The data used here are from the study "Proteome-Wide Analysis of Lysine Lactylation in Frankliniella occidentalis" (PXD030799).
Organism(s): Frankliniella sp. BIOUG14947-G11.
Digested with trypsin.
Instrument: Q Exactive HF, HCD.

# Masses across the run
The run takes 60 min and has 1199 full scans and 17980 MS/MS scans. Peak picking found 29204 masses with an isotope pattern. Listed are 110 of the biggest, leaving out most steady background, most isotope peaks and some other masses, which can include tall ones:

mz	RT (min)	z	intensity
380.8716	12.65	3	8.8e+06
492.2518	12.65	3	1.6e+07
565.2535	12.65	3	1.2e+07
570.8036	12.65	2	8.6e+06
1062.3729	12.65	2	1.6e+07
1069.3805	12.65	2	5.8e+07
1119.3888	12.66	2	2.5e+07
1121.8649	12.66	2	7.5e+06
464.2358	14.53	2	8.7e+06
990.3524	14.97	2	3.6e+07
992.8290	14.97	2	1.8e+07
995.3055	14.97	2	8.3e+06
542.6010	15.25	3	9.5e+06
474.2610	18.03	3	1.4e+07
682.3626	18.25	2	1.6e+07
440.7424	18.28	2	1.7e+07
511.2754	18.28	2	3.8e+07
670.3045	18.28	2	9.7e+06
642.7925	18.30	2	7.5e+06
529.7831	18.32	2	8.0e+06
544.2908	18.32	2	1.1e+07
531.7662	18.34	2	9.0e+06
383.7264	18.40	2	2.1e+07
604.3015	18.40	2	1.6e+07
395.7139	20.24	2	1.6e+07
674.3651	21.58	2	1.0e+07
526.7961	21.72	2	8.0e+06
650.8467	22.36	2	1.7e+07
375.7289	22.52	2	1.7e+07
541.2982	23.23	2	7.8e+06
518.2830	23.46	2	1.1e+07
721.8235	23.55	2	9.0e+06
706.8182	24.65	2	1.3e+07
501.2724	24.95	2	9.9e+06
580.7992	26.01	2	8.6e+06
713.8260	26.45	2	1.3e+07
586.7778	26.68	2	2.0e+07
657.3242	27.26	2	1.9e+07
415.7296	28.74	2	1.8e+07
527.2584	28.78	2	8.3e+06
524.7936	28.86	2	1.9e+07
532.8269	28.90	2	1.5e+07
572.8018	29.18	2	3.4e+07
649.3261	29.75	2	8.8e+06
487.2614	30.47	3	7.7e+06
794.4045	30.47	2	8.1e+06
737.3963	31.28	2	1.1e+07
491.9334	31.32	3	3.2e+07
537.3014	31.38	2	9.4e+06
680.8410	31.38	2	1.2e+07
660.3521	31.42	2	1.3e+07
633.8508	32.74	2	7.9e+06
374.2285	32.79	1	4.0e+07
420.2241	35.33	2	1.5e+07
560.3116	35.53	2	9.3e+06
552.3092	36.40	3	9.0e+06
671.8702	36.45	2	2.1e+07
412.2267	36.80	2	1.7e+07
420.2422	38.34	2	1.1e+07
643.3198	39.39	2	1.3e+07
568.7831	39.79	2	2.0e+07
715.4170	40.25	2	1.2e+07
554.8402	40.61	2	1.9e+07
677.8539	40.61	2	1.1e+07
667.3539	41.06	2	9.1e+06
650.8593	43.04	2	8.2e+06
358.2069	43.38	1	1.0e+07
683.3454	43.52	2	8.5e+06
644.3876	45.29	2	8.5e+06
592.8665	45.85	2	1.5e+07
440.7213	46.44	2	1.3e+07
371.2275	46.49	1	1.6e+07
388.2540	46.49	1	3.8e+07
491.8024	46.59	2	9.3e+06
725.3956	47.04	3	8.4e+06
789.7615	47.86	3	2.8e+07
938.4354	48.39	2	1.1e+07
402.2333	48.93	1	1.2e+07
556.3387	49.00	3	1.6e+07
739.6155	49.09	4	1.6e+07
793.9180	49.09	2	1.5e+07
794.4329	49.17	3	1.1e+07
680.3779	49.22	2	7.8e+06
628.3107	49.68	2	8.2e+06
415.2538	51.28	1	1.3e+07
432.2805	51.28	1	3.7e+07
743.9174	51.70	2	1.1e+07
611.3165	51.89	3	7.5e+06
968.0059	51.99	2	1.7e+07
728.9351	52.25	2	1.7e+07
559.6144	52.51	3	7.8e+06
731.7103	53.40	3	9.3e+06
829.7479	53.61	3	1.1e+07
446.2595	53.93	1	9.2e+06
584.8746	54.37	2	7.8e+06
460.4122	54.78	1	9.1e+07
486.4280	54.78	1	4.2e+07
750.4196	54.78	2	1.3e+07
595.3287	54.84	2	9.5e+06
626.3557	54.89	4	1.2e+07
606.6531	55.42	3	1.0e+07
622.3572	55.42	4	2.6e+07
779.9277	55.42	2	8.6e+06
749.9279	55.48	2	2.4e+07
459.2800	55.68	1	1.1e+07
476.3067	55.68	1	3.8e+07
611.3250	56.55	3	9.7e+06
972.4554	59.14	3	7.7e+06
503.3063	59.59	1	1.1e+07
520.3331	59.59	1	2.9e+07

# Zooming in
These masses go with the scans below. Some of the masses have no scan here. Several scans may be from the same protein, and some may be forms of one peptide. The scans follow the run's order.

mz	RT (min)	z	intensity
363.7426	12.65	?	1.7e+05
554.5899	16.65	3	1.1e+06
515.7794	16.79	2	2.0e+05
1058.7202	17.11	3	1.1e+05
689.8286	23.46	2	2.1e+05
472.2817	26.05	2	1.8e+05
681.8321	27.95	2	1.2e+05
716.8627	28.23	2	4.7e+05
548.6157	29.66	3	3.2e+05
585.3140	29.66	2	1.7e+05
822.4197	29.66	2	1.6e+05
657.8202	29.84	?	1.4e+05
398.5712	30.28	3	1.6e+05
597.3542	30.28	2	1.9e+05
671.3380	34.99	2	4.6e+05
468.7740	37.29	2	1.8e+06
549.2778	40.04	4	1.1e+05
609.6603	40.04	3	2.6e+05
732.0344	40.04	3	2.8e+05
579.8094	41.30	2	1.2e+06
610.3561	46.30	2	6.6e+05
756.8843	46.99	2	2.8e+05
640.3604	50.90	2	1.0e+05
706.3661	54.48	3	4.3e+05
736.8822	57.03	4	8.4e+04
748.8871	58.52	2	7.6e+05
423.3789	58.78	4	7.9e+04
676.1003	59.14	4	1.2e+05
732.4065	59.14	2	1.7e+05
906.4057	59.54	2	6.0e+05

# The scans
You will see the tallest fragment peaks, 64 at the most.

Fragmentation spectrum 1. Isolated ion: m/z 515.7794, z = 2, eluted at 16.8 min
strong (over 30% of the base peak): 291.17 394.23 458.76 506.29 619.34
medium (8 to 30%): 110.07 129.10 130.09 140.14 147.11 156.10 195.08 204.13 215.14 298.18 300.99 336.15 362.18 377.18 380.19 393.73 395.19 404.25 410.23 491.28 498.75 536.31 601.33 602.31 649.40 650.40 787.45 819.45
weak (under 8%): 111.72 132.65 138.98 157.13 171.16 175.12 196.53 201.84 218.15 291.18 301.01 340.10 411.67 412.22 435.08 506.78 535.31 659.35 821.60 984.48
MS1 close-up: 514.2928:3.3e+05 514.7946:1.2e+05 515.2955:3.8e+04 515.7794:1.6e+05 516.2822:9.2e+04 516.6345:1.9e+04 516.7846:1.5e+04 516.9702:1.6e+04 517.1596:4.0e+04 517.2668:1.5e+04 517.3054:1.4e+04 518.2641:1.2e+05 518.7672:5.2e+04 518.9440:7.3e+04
Proposed peptides:
1. NPK(+72.02)QSISGK (90%)
Source protein: RNA-binding protein squid isoform X1 (LOC113216628, A0A6J1TFU9, Frankliniella occidentalis)
Explained peaks: 129.10 y1-H2O | 130.09 y1-NH3 | 147.11 y1 | 195.08 b2-NH3 | 204.13 y2 | 291.17 y3 | 298.18 internal-PK(+72.02) | 362.18 b6-NH3 2+ | 395.19 b3-NH3 | 404.25 y4 | 410.23 y7 2+ | 412.22 b3 | 458.76 y8 2+ | 491.28 y5 | 506.78 precursor-H2O 2+ | 601.33 y6-H2O | 602.31 y6-NH3 | 619.34 y6 | 819.45 y7

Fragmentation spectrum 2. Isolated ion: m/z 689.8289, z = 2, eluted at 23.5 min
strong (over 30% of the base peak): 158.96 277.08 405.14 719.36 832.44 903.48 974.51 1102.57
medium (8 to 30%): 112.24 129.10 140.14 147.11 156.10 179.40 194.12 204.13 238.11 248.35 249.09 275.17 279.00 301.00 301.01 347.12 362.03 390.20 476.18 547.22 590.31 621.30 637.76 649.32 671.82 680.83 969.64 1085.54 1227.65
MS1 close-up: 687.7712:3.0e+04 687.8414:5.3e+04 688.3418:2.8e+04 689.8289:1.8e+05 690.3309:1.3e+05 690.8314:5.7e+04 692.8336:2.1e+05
Proposed peptides:
1. M(+15.99)EQAALEK(+72.02)DAGK (90%)
Source protein: Endocuticle structural glycoprotein SgAbd-1-like (LOC113202003, A0A9C6XST1, Frankliniella occidentalis)
Explained peaks: 129.10 y1-H2O | 147.11 y1 | 204.13 y2 | 249.09 a2 | 275.17 y3 | 277.08 b2 | 390.20 y4 | 405.14 b3 | 476.18 b4 | 547.22 b5 | 590.31 y5 | 680.83 precursor-H2O 2+ | 719.36 y6 | 832.44 y7 | 903.48 y8 | 974.51 y9 | 1085.54 y10-NH3 | 1102.57 y10

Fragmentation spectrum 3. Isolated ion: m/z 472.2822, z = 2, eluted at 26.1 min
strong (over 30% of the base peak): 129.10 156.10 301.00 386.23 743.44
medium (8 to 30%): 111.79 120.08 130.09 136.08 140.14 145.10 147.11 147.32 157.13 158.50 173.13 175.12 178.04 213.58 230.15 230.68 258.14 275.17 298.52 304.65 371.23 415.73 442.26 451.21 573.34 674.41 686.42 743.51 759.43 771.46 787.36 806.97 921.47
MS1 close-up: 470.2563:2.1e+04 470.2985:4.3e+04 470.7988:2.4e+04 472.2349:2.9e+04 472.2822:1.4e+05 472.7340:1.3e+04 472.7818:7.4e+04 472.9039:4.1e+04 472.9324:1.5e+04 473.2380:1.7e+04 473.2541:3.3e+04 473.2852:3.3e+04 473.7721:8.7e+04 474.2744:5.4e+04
Proposed peptides:
1. K(+72.02)GLANLQK (90%)
Source protein: C-1-tetrahydrofolate synthase, cytoplasmic (LOC113209893, A0A6J1SRJ4, Frankliniella occidentalis)
Explained peaks: 129.10 y1-H2O | 130.09 y1-NH3 | 147.11 y1 | 173.13 a1 | 230.15 a2 | 258.14 b2 | 275.17 y2 | 371.23 b3 | 442.26 b4 | 573.34 y5 | 686.42 y6 | 743.44 y7

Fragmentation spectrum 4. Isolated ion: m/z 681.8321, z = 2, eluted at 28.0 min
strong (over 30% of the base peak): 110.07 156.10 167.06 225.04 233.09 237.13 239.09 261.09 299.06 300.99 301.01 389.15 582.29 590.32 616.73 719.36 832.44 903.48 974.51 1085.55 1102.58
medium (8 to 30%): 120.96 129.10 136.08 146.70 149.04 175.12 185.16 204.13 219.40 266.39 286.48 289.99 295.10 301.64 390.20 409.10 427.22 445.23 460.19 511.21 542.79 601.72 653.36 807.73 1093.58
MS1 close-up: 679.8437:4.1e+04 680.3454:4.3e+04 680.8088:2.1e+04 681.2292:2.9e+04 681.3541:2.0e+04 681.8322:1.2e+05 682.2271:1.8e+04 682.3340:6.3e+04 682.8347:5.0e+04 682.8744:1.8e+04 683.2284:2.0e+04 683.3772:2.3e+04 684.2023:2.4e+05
Against scan 2, the neutral mass is about 15.99 Da lighter. Recurring here: scan 2's y2, y4, y5, y6, y7, y8, y9 and y10. Moved by the same mass: scan 2's b2 to 261.09, b3 to 389.15, b4 to 460.19.
Proposed peptides:
1. MEQAALEK(+72.02)DAGK (90%)
Source protein: Endocuticle structural glycoprotein SgAbd-1-like (LOC113202003, A0A9C6XST1, Frankliniella occidentalis)
Explained peaks: 129.10 y1-H2O | 204.13 y2 | 233.09 a2 | 261.09 b2 | 389.15 b3 | 390.20 y4 | 460.19 b4 | 542.79 y10-H2O 2+ | 590.32 y5 | 719.36 y6 | 832.44 y7 | 903.48 y8 | 974.51 y9 | 1085.55 y10-NH3 | 1102.58 y10

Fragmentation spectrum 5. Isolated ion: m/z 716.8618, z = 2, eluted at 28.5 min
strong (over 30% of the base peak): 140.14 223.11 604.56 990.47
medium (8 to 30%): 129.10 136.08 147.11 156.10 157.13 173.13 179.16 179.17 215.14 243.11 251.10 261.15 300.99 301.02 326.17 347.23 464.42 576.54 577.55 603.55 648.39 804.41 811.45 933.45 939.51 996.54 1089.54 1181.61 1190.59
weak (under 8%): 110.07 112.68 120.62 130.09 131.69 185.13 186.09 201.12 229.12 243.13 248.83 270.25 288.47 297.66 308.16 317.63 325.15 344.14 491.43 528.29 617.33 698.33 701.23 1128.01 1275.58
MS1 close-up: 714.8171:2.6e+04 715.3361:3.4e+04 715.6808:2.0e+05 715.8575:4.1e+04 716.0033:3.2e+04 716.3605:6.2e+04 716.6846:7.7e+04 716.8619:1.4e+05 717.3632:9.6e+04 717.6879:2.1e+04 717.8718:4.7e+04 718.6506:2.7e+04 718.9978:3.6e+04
Proposed peptides:
1. EITVGESPSEK(+72.02)GK (85%)
2. none of these (15%)
Source protein: C-1-tetrahydrofolate synthase, cytoplasmic (LOC113209893, A0A6J1SRJ4, Frankliniella occidentalis)
Explained peaks: 129.10 y1-H2O | 130.09 y1-NH3 | 147.11 y1 | 215.14 a2 | 243.13 b2 | 326.17 b3-H2O | 698.33 b7-H2O | 804.41 y7 | 933.45 y8 | 990.47 y9 | 1089.54 y10 | 1190.59 y11

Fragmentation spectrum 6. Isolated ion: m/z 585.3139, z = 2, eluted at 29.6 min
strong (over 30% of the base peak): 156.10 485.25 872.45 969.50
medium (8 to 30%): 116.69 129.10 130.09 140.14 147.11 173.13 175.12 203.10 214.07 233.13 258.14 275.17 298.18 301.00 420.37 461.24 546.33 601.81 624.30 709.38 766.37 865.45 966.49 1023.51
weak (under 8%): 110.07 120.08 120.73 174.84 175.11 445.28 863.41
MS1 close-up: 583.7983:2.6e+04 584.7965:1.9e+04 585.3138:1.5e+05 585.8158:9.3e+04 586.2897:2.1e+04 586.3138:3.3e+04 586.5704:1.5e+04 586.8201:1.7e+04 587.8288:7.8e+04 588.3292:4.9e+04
Proposed peptides:
1. K(+72.02)PYYTGIQK (90%)
Source protein: NADH dehydrogenase [ubiquinone] 1 subunit C2 (LOC113212993, A0A6J1TAB6, Frankliniella occidentalis)
Explained peaks: 129.10 y1-H2O | 130.09 y1-NH3 | 147.11 y1 | 173.13 a1 | 258.14 y2-NH3 | 275.17 y2 | 298.18 b2 | 445.28 y4 | 461.24 b3 | 485.25 y8 2+ | 546.33 y5 | 624.30 b4 | 709.38 y6 | 872.45 y7 | 969.50 y8 | 1023.51 b8

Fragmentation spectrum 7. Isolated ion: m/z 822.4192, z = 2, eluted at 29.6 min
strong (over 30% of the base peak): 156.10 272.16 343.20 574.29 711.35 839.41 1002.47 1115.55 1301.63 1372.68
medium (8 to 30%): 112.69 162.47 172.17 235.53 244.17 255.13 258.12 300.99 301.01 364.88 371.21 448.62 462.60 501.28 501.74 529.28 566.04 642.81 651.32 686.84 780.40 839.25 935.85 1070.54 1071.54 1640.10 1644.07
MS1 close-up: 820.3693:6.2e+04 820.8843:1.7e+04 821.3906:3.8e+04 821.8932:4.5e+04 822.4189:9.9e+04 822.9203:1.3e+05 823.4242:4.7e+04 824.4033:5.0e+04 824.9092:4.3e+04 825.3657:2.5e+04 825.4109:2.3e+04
Proposed peptides:
1. AK(+72.02)AWLYQHPQSSR (90%)
Source protein: Uroporphyrinogen decarboxylase (LOC113212486, A0A6J1T8J3, Frankliniella occidentalis)
Explained peaks: 244.17 a2 | 255.13 b2-NH3 | 258.12 internal-AW | 272.16 b2 | 343.20 b3 | 371.21 internal-AWL | 501.28 a4 | 501.74 y8 2+ | 529.28 b4 | 574.29 y5 | 642.81 y10-NH3 2+ | 651.32 y10 2+ | 686.84 y11 2+ | 711.35 y6 | 839.41 y7 | 1002.47 y8 | 1070.54 b8 | 1071.54 b8 isotope | 1115.55 y9 | 1301.63 y10 | 1372.68 y11

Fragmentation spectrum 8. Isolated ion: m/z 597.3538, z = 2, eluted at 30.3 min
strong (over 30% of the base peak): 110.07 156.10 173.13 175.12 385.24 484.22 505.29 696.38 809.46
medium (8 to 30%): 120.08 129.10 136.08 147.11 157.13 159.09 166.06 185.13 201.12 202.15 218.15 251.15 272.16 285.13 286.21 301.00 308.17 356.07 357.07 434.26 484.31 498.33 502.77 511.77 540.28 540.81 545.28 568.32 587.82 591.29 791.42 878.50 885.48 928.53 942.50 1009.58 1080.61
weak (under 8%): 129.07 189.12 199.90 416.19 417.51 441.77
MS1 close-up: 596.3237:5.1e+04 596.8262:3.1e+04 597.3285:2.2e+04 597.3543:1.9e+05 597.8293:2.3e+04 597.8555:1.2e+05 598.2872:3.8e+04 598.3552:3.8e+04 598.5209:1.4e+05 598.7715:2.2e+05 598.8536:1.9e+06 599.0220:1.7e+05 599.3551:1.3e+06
Proposed peptides:
1. LAK(+72.02)IVIGHDR (90%)
Source protein: C-1-tetrahydrofolate synthase, cytoplasmic (LOC113209893, A0A6J1SRJ4, Frankliniella occidentalis)
Explained peaks: 110.07 Imm-H | 157.13 a2 | 175.12 y1 | 185.13 b2 | 272.16 internal-AK(+72.02) | 308.17 internal-IGH | 385.24 b3 | 484.22 y4 | 484.31 internal-AK(+72.02)IV | 498.33 b4 | 505.29 y8 2+ | 540.81 y9 2+ | 696.38 y6 | 809.46 y7 | 1009.58 y8 | 1080.61 y9

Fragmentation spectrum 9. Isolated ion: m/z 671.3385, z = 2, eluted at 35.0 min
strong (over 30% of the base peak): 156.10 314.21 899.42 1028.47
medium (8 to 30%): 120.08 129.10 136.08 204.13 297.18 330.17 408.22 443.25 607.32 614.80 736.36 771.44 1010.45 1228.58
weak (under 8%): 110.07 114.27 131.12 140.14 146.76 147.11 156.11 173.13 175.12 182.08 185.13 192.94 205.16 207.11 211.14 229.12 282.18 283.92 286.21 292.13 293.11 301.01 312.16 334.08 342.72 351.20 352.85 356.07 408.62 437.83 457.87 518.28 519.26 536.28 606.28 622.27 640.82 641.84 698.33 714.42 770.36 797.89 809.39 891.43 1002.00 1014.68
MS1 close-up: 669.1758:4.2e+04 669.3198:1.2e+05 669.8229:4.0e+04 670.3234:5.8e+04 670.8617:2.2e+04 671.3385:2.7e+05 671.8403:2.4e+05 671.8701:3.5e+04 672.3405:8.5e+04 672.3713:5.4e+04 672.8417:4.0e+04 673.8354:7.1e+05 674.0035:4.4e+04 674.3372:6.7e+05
Proposed peptides:
1. LK(+72.02)EYEAQGFGK (90%)
Source protein: C-1-tetrahydrofolate synthase, cytoplasmic (LOC113209893, A0A6J1SRJ4, Frankliniella occidentalis)
Explained peaks: 120.08 Imm-F | 129.10 y1-H2O | 136.08 Imm-Y | 147.11 y1 | 204.13 y2 | 286.21 a2 | 293.11 internal-EY | 297.18 b2-NH3 | 312.16 internal-K(+72.02)E-H2O | 314.21 b2 | 330.17 internal-K(+72.02)E | 351.20 y3 | 408.22 y4 | 443.25 b3 | 519.26 y5-NH3 | 536.28 y5 | 606.28 y10-NH3 2+ | 607.32 y6 | 614.80 y10 2+ | 622.27 internal-K(+72.02)EYE | 736.36 y7 | 899.42 y8 | 1010.45 y9-H2O | 1028.47 y9 | 1228.58 y10

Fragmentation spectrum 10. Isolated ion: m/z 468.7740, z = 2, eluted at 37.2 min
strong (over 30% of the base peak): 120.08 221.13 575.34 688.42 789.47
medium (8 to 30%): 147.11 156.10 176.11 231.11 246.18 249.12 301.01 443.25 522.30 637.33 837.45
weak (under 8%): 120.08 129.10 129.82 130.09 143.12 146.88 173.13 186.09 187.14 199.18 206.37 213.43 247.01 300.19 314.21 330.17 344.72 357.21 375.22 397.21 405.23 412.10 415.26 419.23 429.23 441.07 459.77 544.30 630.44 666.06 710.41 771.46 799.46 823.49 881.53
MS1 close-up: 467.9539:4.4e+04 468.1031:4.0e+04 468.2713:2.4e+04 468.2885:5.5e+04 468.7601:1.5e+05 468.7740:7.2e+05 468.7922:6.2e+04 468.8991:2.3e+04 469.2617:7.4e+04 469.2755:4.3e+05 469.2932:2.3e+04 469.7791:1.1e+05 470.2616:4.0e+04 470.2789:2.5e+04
Proposed peptides:
1. FTLK(+72.02)EVK (90%)
Source protein: Myosin regulatory light chain 2-like (LOC113212947, A0A9C6XRF1, Frankliniella occidentalis)
Explained peaks: 120.08 Imm-F | 129.10 y1-H2O | 130.09 y1-NH3 | 147.11 y1 | 221.13 a2 | 231.11 b2-H2O | 246.18 y2 | 249.12 b2 | 314.21 internal-LK(+72.02) | 330.17 internal-K(+72.02)E | 344.72 y5 2+ | 357.21 y3-H2O | 375.22 y3 | 415.26 internal-TLK(+72.02) | 429.23 internal-K(+72.02)EV | 443.25 internal-LK(+72.02)E | 459.77 precursor-H2O 2+ | 575.34 y4 | 688.42 y5 | 771.46 y6-H2O | 789.47 y6

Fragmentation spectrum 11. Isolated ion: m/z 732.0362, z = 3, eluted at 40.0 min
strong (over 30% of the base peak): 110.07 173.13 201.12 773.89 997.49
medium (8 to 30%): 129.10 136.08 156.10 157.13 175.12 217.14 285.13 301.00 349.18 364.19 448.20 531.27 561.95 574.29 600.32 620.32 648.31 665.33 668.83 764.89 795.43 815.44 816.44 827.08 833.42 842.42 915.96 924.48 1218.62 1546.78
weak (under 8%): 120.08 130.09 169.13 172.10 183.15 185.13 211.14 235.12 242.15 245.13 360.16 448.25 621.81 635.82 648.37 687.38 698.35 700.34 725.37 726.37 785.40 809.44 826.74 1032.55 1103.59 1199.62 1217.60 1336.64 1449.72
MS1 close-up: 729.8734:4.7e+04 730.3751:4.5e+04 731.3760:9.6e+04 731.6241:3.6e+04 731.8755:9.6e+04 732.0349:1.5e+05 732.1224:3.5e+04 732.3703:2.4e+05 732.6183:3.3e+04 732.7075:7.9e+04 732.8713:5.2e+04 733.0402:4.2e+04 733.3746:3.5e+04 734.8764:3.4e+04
Proposed peptides:
1. TVYFHPLSSTHEFK(+72.02)VSSR (90%)
Source protein: Protein yellow (LOC113207251, A0A9C6XB07, Frankliniella occidentalis)
Explained peaks: 110.07 Imm-H | 120.08 Imm-F | 136.08 Imm-Y | 173.13 a2 | 175.12 y1 | 183.15 internal-PL-CO | 201.12 b2 | 211.14 internal-PL | 235.12 internal-HP | 285.13 internal-FH | 349.18 y3 | 364.19 b3 | 448.20 internal-YFH | 448.25 y4 | 531.27 y8 2+ | 620.32 a5 | 635.82 b11 2+ | 648.31 b5 | 648.37 y5 | 665.33 y16 3+ | 668.83 y11 2+ | 698.35 y17 3+ | 700.34 b12 2+ | 725.37 y12 2+ | 764.89 y13-H2O 2+ | 773.89 y13 2+ | 795.43 y6 | 833.42 y14-H2O 2+ | 842.42 y14 2+ | 915.96 y15 2+ | 924.48 y7 | 997.49 y16 2+ | 1336.64 y11 | 1449.72 y12 | 1546.78 y13

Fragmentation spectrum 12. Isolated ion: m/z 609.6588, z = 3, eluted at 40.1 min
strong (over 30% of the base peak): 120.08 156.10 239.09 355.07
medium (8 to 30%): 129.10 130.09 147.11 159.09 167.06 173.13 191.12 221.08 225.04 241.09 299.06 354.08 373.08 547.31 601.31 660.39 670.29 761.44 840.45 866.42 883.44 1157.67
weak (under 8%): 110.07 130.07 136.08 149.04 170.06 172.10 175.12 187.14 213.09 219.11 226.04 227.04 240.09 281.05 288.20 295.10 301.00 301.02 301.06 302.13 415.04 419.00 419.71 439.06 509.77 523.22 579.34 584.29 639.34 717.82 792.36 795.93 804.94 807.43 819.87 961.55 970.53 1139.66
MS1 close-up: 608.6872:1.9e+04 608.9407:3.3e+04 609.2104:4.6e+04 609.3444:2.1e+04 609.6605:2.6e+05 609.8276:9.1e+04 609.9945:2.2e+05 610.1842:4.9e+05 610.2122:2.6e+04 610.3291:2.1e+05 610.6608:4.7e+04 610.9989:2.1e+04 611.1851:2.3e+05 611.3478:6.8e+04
Proposed peptides:
1. FAQDHAPVK(+72.02)TLTEAVK (90%)
Source protein: Malic enzyme (LOC127748649, A0A9C6XAI1, Frankliniella occidentalis)
Explained peaks: 110.07 Imm-H | 120.08 Imm-F | 129.10 y1-H2O | 130.09 y1-NH3 | 147.11 y1 | 191.12 a2 | 219.11 b2 | 302.13 internal-TEA | 547.31 y5 | 579.34 y10 2+ | 584.29 b10 2+ | 660.39 y6 | 670.29 b6 | 761.44 y7 | 795.93 y14-H2O 2+ | 804.94 y14 2+ | 840.45 y15 2+ | 866.42 b8 | 961.55 y8 | 1139.66 y10-H2O | 1157.67 y10

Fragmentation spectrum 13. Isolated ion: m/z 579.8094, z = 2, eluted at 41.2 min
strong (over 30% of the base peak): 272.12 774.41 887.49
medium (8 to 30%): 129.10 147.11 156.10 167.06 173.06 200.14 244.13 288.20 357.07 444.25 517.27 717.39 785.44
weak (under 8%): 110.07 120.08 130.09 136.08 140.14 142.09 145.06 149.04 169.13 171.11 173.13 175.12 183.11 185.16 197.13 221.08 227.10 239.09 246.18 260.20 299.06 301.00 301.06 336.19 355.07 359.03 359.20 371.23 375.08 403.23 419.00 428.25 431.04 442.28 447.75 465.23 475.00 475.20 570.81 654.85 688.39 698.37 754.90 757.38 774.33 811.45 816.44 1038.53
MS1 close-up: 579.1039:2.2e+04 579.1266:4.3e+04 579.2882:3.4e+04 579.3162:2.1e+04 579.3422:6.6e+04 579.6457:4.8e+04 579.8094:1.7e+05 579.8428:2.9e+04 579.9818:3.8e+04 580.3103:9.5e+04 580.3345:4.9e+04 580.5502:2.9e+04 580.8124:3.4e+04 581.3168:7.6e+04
Proposed peptides:
1. DGVLGK(+72.02)NDLR (90%)
Source protein: Myosin regulatory light chain 2-like (LOC113212947, A0A9C6XRF1, Frankliniella occidentalis)
Explained peaks: 145.06 a2 | 171.11 internal-LG | 173.06 b2 | 175.12 y1 | 244.13 a3 | 272.12 b3 | 288.20 y2 | 359.20 y5 2+ | 371.23 internal-LGK(+72.02) | 403.23 y3 | 444.25 y7 2+ | 517.27 y4 | 717.39 y5 | 757.38 y6-NH3 | 774.41 y6 | 887.49 y7

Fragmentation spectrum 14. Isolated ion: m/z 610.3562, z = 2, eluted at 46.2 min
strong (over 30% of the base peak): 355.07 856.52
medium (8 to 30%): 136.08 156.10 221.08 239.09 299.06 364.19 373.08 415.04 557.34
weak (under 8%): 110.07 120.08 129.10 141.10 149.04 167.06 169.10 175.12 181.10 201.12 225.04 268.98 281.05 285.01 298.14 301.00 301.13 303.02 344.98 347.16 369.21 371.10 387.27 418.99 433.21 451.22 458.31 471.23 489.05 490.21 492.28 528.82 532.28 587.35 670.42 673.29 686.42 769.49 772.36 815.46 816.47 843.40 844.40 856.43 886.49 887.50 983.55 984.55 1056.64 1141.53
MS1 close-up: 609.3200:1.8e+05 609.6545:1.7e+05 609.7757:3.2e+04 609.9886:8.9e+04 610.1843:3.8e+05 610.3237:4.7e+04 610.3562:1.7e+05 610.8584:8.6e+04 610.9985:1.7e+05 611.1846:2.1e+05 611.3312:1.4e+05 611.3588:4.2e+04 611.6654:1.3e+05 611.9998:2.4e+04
Proposed peptides:
1. YK(+72.02)SVLPTIAR (90%)
Source protein: Surfeit locus protein 4 homolog (LOC113213746, A0A6J1TCX0, Frankliniella occidentalis)
Explained peaks: 136.08 Imm-Y | 175.12 y1 | 347.16 b2-NH3 | 364.19 b2 | 433.21 b3-H2O | 451.22 b3 | 528.82 y9 2+ | 532.28 b4-H2O | 557.34 y5 | 670.42 y6 | 769.49 y7 | 856.52 y8 | 1056.64 y9

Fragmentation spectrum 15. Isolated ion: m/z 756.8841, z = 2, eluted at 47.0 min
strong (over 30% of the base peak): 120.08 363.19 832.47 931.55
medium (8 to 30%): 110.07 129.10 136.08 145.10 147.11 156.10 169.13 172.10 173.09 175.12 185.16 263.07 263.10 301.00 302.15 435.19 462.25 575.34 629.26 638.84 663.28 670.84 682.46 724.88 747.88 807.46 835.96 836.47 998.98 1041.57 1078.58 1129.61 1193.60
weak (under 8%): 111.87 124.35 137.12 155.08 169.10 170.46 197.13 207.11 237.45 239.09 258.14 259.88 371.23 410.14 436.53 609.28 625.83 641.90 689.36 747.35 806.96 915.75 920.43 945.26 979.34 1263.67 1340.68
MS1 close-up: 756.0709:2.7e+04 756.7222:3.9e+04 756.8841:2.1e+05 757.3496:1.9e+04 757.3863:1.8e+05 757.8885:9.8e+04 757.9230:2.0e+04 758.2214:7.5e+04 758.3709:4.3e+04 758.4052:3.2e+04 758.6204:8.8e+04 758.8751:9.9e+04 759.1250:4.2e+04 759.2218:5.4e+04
Proposed peptides:
1. ATFDM(+15.99)VGK(+72.02)IVSEK (90%)
Source protein: Myosin regulatory light chain 2-like (LOC113212947, A0A9C6XRF1, Frankliniella occidentalis)
Explained peaks: 120.08 Imm-F | 129.10 y1-H2O | 145.10 a2 | 147.11 y1 | 155.08 b2-H2O | 173.09 b2 | 258.14 y2-H2O | 263.07 internal-DM(+15.99) | 263.10 internal-FD | 302.15 b3-H2O | 363.19 y3 | 371.23 internal-GK(+72.02)I | 410.14 internal-FDM(+15.99) | 435.19 b4 | 462.25 y4 | 575.34 y5 | 638.84 y11-CH4SO 2+ | 663.28 b6-H2O | 670.84 y11 2+ | 724.88 precursor-CH4SO 2+ | 747.88 precursor-H2O 2+ | 832.47 y7 | 931.55 y8 | 1078.58 y9 | 1129.61 y10-CH4SO | 1193.60 y10 | 1340.68 y11

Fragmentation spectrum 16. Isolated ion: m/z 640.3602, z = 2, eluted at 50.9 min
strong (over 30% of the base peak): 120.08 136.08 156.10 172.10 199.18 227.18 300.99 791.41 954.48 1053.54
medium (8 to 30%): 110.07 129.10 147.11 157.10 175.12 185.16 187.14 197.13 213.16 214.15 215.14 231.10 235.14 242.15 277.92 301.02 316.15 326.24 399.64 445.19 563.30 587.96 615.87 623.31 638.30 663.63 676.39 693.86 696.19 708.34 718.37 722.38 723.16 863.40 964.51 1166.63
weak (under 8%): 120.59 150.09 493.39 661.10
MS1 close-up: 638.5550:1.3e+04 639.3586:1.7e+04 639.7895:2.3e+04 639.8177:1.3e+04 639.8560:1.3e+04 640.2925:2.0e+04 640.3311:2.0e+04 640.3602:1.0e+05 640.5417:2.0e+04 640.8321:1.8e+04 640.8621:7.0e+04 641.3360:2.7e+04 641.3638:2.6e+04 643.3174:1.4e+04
Proposed peptides:
1. LLVYDLK(+72.02)TDK (90%)
Source protein: Protein yellow (LOC113207251, A0A9C6XB07, Frankliniella occidentalis)
Explained peaks: 129.10 y1-H2O | 136.08 Imm-Y | 147.11 y1 | 185.16 internal-LV-CO | 199.18 a2 | 213.16 internal-LV | 227.18 b2 | 326.24 b3 | 563.30 y4 | 676.39 y5 | 791.41 y6 | 954.48 y7 | 1053.54 y8 | 1166.63 y9

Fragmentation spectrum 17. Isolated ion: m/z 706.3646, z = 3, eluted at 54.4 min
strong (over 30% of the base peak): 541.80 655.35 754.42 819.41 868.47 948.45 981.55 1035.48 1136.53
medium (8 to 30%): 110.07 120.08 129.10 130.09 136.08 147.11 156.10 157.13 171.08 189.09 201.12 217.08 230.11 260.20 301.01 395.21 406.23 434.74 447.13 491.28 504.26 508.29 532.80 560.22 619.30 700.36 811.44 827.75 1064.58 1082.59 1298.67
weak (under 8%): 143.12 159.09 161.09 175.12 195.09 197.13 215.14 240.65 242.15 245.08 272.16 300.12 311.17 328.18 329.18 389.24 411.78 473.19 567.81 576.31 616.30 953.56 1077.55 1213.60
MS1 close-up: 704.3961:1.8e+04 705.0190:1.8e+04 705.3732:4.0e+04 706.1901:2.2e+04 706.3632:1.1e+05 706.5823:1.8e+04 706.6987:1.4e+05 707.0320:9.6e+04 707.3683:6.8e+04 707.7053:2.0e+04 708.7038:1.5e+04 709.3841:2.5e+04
Proposed peptides:
1. HGK(+72.02)IFVGGLTSELSDDEIK (90%)
Source protein: RNA-binding protein squid isoform X1 (LOC113216628, A0A6J1TFU9, Frankliniella occidentalis)
Explained peaks: 110.07 Imm-H | 120.08 Imm-F | 129.10 y1-H2O | 130.09 y1-NH3 | 147.11 y1 | 161.09 internal-TS-CO | 171.08 internal-TS-H2O | 189.09 internal-TS | 195.09 b2 | 197.13 internal-LT-H2O | 201.12 internal-LS | 215.14 internal-LT | 217.08 internal-SE | 245.08 internal-DE | 260.20 y2 | 272.16 internal-GLT | 328.18 b5 2+ | 329.18 internal-GGLT | 389.24 y3 | 395.21 b3 | 406.23 b7 2+ | 434.74 b8 2+ | 447.13 internal-SDDE | 473.19 internal-DDEI | 491.28 b9 2+ | 504.26 y4 | 508.29 b4 | 532.80 b10-H2O 2+ | 541.80 b10 2+ | 576.31 b11-H2O 2+ | 616.30 y11-H2O 2+ | 619.30 y5 | 655.35 b5 | 700.36 precursor-H2O 3+ | 754.42 b6 | 811.44 b7 | 819.41 y7 | 868.47 b8 | 948.45 y8 | 953.56 a9 | 981.55 b9 | 1035.48 y9 | 1064.58 b10-H2O | 1082.59 b10 | 1136.53 y10 | 1298.67 b12

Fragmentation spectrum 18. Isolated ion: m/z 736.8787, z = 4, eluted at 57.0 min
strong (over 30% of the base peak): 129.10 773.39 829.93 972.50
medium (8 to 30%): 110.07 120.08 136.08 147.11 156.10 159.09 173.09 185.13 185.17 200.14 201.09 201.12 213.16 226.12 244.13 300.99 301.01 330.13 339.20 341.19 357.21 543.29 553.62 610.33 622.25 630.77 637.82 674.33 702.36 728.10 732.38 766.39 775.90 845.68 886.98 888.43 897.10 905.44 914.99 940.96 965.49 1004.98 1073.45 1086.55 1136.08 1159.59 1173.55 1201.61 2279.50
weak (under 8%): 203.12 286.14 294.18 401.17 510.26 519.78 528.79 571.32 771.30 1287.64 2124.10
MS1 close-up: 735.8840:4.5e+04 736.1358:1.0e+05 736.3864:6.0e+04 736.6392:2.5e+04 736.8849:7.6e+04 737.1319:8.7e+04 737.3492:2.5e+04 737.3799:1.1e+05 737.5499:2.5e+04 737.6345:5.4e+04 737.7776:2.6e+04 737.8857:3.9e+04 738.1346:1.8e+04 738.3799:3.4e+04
Proposed peptides:
1. DKIWMVDIDGLLAK(+72.02)DRPEGHLEGHK (80%)
2. none of these (20%)
Source protein: Malic enzyme (LOC113211055, A0A6J1SUW9, Frankliniella occidentalis), if the peptide is right
Explained peaks: 110.07 Imm-H | 129.10 y1-H2O | 147.11 y1 | 159.09 Imm-W | 185.13 internal-LA | 226.12 b2-H2O | 244.13 b2 | 286.14 internal-IDG | 339.20 b3-H2O | 341.19 y3 | 357.21 b3 | 401.17 internal-DIDG | 543.29 b4 | 553.62 y14 3+ | 610.33 y16 3+ | 637.82 y11 2+ | 674.33 b5 | 702.36 y6-H2O | 732.38 precursor-H2O 4+ | 773.39 b6 | 829.93 y14 2+ | 888.43 b7 | 914.99 y16 2+ | 972.50 y17 2+ | 1086.55 y19 2+ | 1136.08 y20 2+ | 1159.59 y10 | 1173.55 b10 | 1201.61 y21 2+

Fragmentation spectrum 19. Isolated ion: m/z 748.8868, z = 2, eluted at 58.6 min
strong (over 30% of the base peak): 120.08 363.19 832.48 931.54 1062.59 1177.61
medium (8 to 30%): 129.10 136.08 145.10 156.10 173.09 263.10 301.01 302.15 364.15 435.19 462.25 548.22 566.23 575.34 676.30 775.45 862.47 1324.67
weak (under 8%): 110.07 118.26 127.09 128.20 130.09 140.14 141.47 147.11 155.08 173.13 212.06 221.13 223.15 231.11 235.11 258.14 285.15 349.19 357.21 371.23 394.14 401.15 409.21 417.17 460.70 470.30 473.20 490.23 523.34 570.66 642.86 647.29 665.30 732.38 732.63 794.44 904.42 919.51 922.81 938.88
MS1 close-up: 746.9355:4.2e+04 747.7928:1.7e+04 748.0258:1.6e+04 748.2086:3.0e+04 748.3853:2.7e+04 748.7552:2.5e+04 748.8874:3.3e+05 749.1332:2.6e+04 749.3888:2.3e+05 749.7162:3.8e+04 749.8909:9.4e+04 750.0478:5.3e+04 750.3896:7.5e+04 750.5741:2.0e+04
Compared with scan 15, the neutral mass is about 15.99 Da lighter. Recurring here: scan 15's b2, b4, y1, y3, y4, y5, y7 and y8. Moved by the same mass: that scan's y9 to 1062.59, y10 to 1177.61, y11 to 1324.67.
Proposed peptides:
1. ATFDMVGK(+72.02)IVSEK (90%)
Source protein: Myosin regulatory light chain 2-like (LOC113212947, A0A9C6XRF1, Frankliniella occidentalis)
Explained peaks: 120.08 Imm-F | 129.10 y1-H2O | 130.09 y1-NH3 | 145.10 a2 | 147.11 y1 | 155.08 b2-H2O | 173.09 b2 | 231.11 internal-MV | 235.11 internal-FD-CO | 258.14 y2-H2O | 263.10 internal-FD | 302.15 b3-H2O | 357.21 internal-VGK(+72.02) | 363.19 y3 | 364.15 internal-TFD | 371.23 internal-GK(+72.02)I | 394.14 internal-FDM | 417.17 b4-H2O | 435.19 b4 | 462.25 y4 | 470.30 internal-VGK(+72.02)I | 548.22 b5-H2O | 566.23 b5 | 575.34 y5 | 647.29 b6-H2O | 665.30 b6 | 775.45 y6 | 832.48 y7 | 904.42 b8-H2O | 931.54 y8 | 1062.59 y9 | 1177.61 y10 | 1324.67 y11

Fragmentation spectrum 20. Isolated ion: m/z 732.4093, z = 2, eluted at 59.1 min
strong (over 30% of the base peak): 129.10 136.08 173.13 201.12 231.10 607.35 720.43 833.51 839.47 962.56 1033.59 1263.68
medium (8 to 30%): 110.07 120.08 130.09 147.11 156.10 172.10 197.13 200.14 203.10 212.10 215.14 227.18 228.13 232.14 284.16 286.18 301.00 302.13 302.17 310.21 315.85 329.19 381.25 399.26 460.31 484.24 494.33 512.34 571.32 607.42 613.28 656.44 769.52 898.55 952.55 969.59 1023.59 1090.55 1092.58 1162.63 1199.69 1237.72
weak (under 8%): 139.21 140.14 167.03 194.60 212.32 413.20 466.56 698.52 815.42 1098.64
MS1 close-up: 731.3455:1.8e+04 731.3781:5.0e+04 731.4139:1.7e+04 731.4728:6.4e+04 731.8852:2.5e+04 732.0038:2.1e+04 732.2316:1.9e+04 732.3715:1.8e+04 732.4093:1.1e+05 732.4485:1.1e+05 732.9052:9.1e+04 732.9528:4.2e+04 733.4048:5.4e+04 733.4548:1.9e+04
Proposed peptides:
1. SITEAELLM(+15.99)K(+72.02)LK (90%)
Source protein: C-1-tetrahydrofolate synthase, cytoplasmic (LOC113209893, A0A6J1SRJ4, Frankliniella occidentalis)
Explained peaks: 129.10 y1-H2O | 130.09 y1-NH3 | 147.11 y1 | 173.13 a2 | 201.12 b2 | 284.16 b3-H2O | 302.13 internal-TEA | 302.17 b3 | 413.20 b4-H2O | 460.31 y3 | 484.24 b5-H2O | 607.35 y4 | 613.28 b6-H2O | 656.44 y5-CH4SO | 720.43 y5 | 769.52 y6-CH4SO | 833.51 y6 | 962.56 y7 | 969.59 y8-CH4SO | 1033.59 y8 | 1098.64 y9-CH4SO | 1162.63 y9 | 1199.69 y10-CH4SO | 1263.68 y10

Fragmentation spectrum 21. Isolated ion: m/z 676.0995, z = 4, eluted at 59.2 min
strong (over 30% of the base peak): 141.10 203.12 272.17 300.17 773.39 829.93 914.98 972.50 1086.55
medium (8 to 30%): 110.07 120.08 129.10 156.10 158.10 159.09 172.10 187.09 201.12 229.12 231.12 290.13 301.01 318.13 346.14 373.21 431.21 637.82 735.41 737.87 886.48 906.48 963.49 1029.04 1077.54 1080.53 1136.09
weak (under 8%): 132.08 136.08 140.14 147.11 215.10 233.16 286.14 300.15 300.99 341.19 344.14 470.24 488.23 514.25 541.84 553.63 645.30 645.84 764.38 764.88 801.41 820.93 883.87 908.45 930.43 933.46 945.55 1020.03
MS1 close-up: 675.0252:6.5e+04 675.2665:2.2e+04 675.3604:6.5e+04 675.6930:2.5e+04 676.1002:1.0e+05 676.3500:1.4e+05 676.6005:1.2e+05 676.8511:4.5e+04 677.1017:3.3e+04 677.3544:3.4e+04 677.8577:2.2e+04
Proposed peptides:
1. IWMVDIDGLLAK(+72.02)DRPEGHLEGHK (85%)
2. none of these (15%)
Source protein: Malic enzyme (LOC113211055, A0A6J1SUW9, Frankliniella occidentalis)
Explained peaks: 110.07 Imm-H | 129.10 y1-H2O | 147.11 y1 | 159.09 Imm-W | 201.12 internal-DI-CO | 203.12 internal-MV-CO | 215.10 internal-VD | 229.12 internal-DI | 231.12 internal-MV | 272.17 a2 | 286.14 internal-IDG | 290.13 internal-WM-CO | 300.17 b2 | 318.13 internal-WM | 341.19 y3 | 344.14 internal-DID | 346.14 internal-MVD | 431.21 b3 | 470.24 y4 | 553.63 y14 3+ | 637.82 y11 2+ | 645.30 b5 | 737.87 y12 2+ | 764.38 y13-H2O 2+ | 764.88 y13-NH3 2+ | 773.39 y13 2+ | 801.41 y21 3+ | 820.93 y14-H2O 2+ | 829.93 y14 2+ | 886.48 y15 2+ | 906.48 y16-NH3 2+ | 914.98 y16 2+ | 930.43 b8 | 963.49 y17-H2O 2+ | 972.50 y17 2+ | 1020.03 y18-H2O 2+ | 1029.04 y18 2+ | 1077.54 y19-H2O 2+ | 1086.55 y19 2+ | 1136.09 y20 2+

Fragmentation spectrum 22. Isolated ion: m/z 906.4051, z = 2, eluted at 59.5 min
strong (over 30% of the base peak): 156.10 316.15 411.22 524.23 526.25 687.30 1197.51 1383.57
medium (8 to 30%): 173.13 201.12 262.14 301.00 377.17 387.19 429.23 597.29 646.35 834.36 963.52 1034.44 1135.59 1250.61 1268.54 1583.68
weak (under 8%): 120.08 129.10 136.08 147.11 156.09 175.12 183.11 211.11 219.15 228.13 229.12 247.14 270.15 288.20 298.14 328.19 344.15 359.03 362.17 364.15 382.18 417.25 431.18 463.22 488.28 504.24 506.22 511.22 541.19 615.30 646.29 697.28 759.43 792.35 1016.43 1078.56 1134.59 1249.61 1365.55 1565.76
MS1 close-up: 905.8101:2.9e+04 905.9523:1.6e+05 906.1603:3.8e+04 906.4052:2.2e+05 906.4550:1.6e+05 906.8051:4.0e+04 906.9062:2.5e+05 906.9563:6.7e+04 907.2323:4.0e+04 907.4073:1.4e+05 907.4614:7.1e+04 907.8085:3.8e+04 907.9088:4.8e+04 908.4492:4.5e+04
Proposed peptides:
1. EVK(+72.02)DAYEAFYFDDK (90%)
Source protein: Myosin regulatory light chain 2-like (LOC113212947, A0A9C6XRF1, Frankliniella occidentalis)
Explained peaks: 120.08 Imm-F | 129.10 y1-H2O | 136.08 Imm-Y | 147.11 y1 | 201.12 a2 | 211.11 b2-H2O | 229.12 b2 | 262.14 y2 | 316.15 internal-K(+72.02)D | 364.15 internal-AYE | 377.17 y3 | 382.18 internal-AFY | 387.19 internal-K(+72.02)DA | 411.22 b3-H2O | 429.23 b3 | 506.22 y4-H2O | 511.22 internal-YEAF | 524.23 y4 | 526.25 b4-H2O | 541.19 internal-YFDD | 597.29 b5-H2O | 615.30 b5 | 687.30 y5 | 792.35 y12 2+ | 834.36 y6 | 1016.43 y8-H2O | 1034.44 y8 | 1197.51 y9 | 1268.54 y10 | 1365.55 y11-H2O | 1383.57 y11 | 1583.68 y12

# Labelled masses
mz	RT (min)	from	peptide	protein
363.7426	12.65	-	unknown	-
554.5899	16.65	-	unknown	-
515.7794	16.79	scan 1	NPK(+72.02)QSISGK	RNA-binding protein squid isoform X1 (A0A6J1TFU9)
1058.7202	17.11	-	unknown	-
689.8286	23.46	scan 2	M(+15.99)EQAALEK(+72.02)DAGK	Endocuticle structural glycoprotein SgAbd-1-like (A0A9C6XST1)
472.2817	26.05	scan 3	K(+72.02)GLANLQK	C-1-tetrahydrofolate synthase, cytoplasmic (A0A6J1SRJ4)
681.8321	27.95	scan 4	MEQAALEK(+72.02)DAGK	Endocuticle structural glycoprotein SgAbd-1-like (A0A9C6XST1)
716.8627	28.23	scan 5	EITVGESPSEK(+72.02)GK	C-1-tetrahydrofolate synthase, cytoplasmic (A0A6J1SRJ4)
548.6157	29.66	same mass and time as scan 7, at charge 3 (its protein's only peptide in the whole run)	AK(+72.02)AWLYQHPQSSR	Uroporphyrinogen decarboxylase (A0A6J1T8J3) (rests on one peptide)
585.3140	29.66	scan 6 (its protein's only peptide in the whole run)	K(+72.02)PYYTGIQK	NADH dehydrogenase [ubiquinone] 1 subunit C2 (A0A6J1TAB6) (rests on one peptide)
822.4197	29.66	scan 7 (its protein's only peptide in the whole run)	AK(+72.02)AWLYQHPQSSR	Uroporphyrinogen decarboxylase (A0A6J1T8J3) (rests on one peptide)
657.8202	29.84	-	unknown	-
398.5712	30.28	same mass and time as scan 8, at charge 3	LAK(+72.02)IVIGHDR	C-1-tetrahydrofolate synthase, cytoplasmic (A0A6J1SRJ4)
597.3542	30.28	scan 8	LAK(+72.02)IVIGHDR	C-1-tetrahydrofolate synthase, cytoplasmic (A0A6J1SRJ4)
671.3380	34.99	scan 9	LK(+72.02)EYEAQGFGK	C-1-tetrahydrofolate synthase, cytoplasmic (A0A6J1SRJ4)
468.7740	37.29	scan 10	FTLK(+72.02)EVK	Myosin regulatory light chain 2-like (A0A9C6XRF1)
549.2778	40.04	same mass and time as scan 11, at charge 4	TVYFHPLSSTHEFK(+72.02)VSSR	Protein yellow (A0A9C6XB07)
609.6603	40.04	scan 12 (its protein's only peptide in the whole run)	FAQDHAPVK(+72.02)TLTEAVK	Malic enzyme (A0A9C6XAI1) (rests on one peptide)
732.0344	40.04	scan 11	TVYFHPLSSTHEFK(+72.02)VSSR	Protein yellow (A0A9C6XB07)
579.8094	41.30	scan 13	DGVLGK(+72.02)NDLR	Myosin regulatory light chain 2-like (A0A9C6XRF1)
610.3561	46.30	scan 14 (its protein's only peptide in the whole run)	YK(+72.02)SVLPTIAR	Surfeit locus protein 4 homolog (A0A6J1TCX0) (rests on one peptide)
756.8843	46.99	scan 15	ATFDM(+15.99)VGK(+72.02)IVSEK	Myosin regulatory light chain 2-like (A0A9C6XRF1)
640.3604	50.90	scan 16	LLVYDLK(+72.02)TDK	Protein yellow (A0A9C6XB07)
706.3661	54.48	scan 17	HGK(+72.02)IFVGGLTSELSDDEIK	RNA-binding protein squid isoform X1 (A0A6J1TFU9)
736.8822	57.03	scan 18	DKIWMVDIDGLLAK(+72.02)DRPEGHLEGHK (uncertain)	Malic enzyme (A0A6J1SUW9), if the peptide is right
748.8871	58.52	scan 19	ATFDMVGK(+72.02)IVSEK	Myosin regulatory light chain 2-like (A0A9C6XRF1)
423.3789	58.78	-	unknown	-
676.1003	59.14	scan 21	IWMVDIDGLLAK(+72.02)DRPEGHLEGHK	Malic enzyme (A0A6J1SUW9)
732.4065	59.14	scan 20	SITEAELLM(+15.99)K(+72.02)LK	C-1-tetrahydrofolate synthase, cytoplasmic (A0A6J1SRJ4)
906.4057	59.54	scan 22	EVK(+72.02)DAYEAFYFDDK	Myosin regulatory light chain 2-like (A0A9C6XRF1)

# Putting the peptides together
- Scans 1 and 17: 2 peptides of RNA-binding protein squid isoform X1 (LOC113216628, A0A6J1TFU9, Frankliniella occidentalis). These scans cover residues 127-145 and 188-196 of its 306 residues.
- Scans 3, 5, 8, 9 and 20: 5 peptides of C-1-tetrahydrofolate synthase, cytoplasmic (LOC113209893, A0A6J1SRJ4, Frankliniella occidentalis). These scans cover residues 80-91, 547-559, 590-599, 737-744 and 853-863 of its 939 residues.
- Scans 10, 13, 15, 19 and 22: 4 peptides of Myosin regulatory light chain 2-like (LOC113212947, A0A9C6XRF1, Frankliniella occidentalis). These scans cover residues 86-108 and 186-203 of its 222 residues.
- Scans 11 and 16: 2 peptides of Protein yellow (LOC113207251, A0A9C6XB07, Frankliniella occidentalis). These scans cover residues 166-175 and 276-293 of its 424 residues.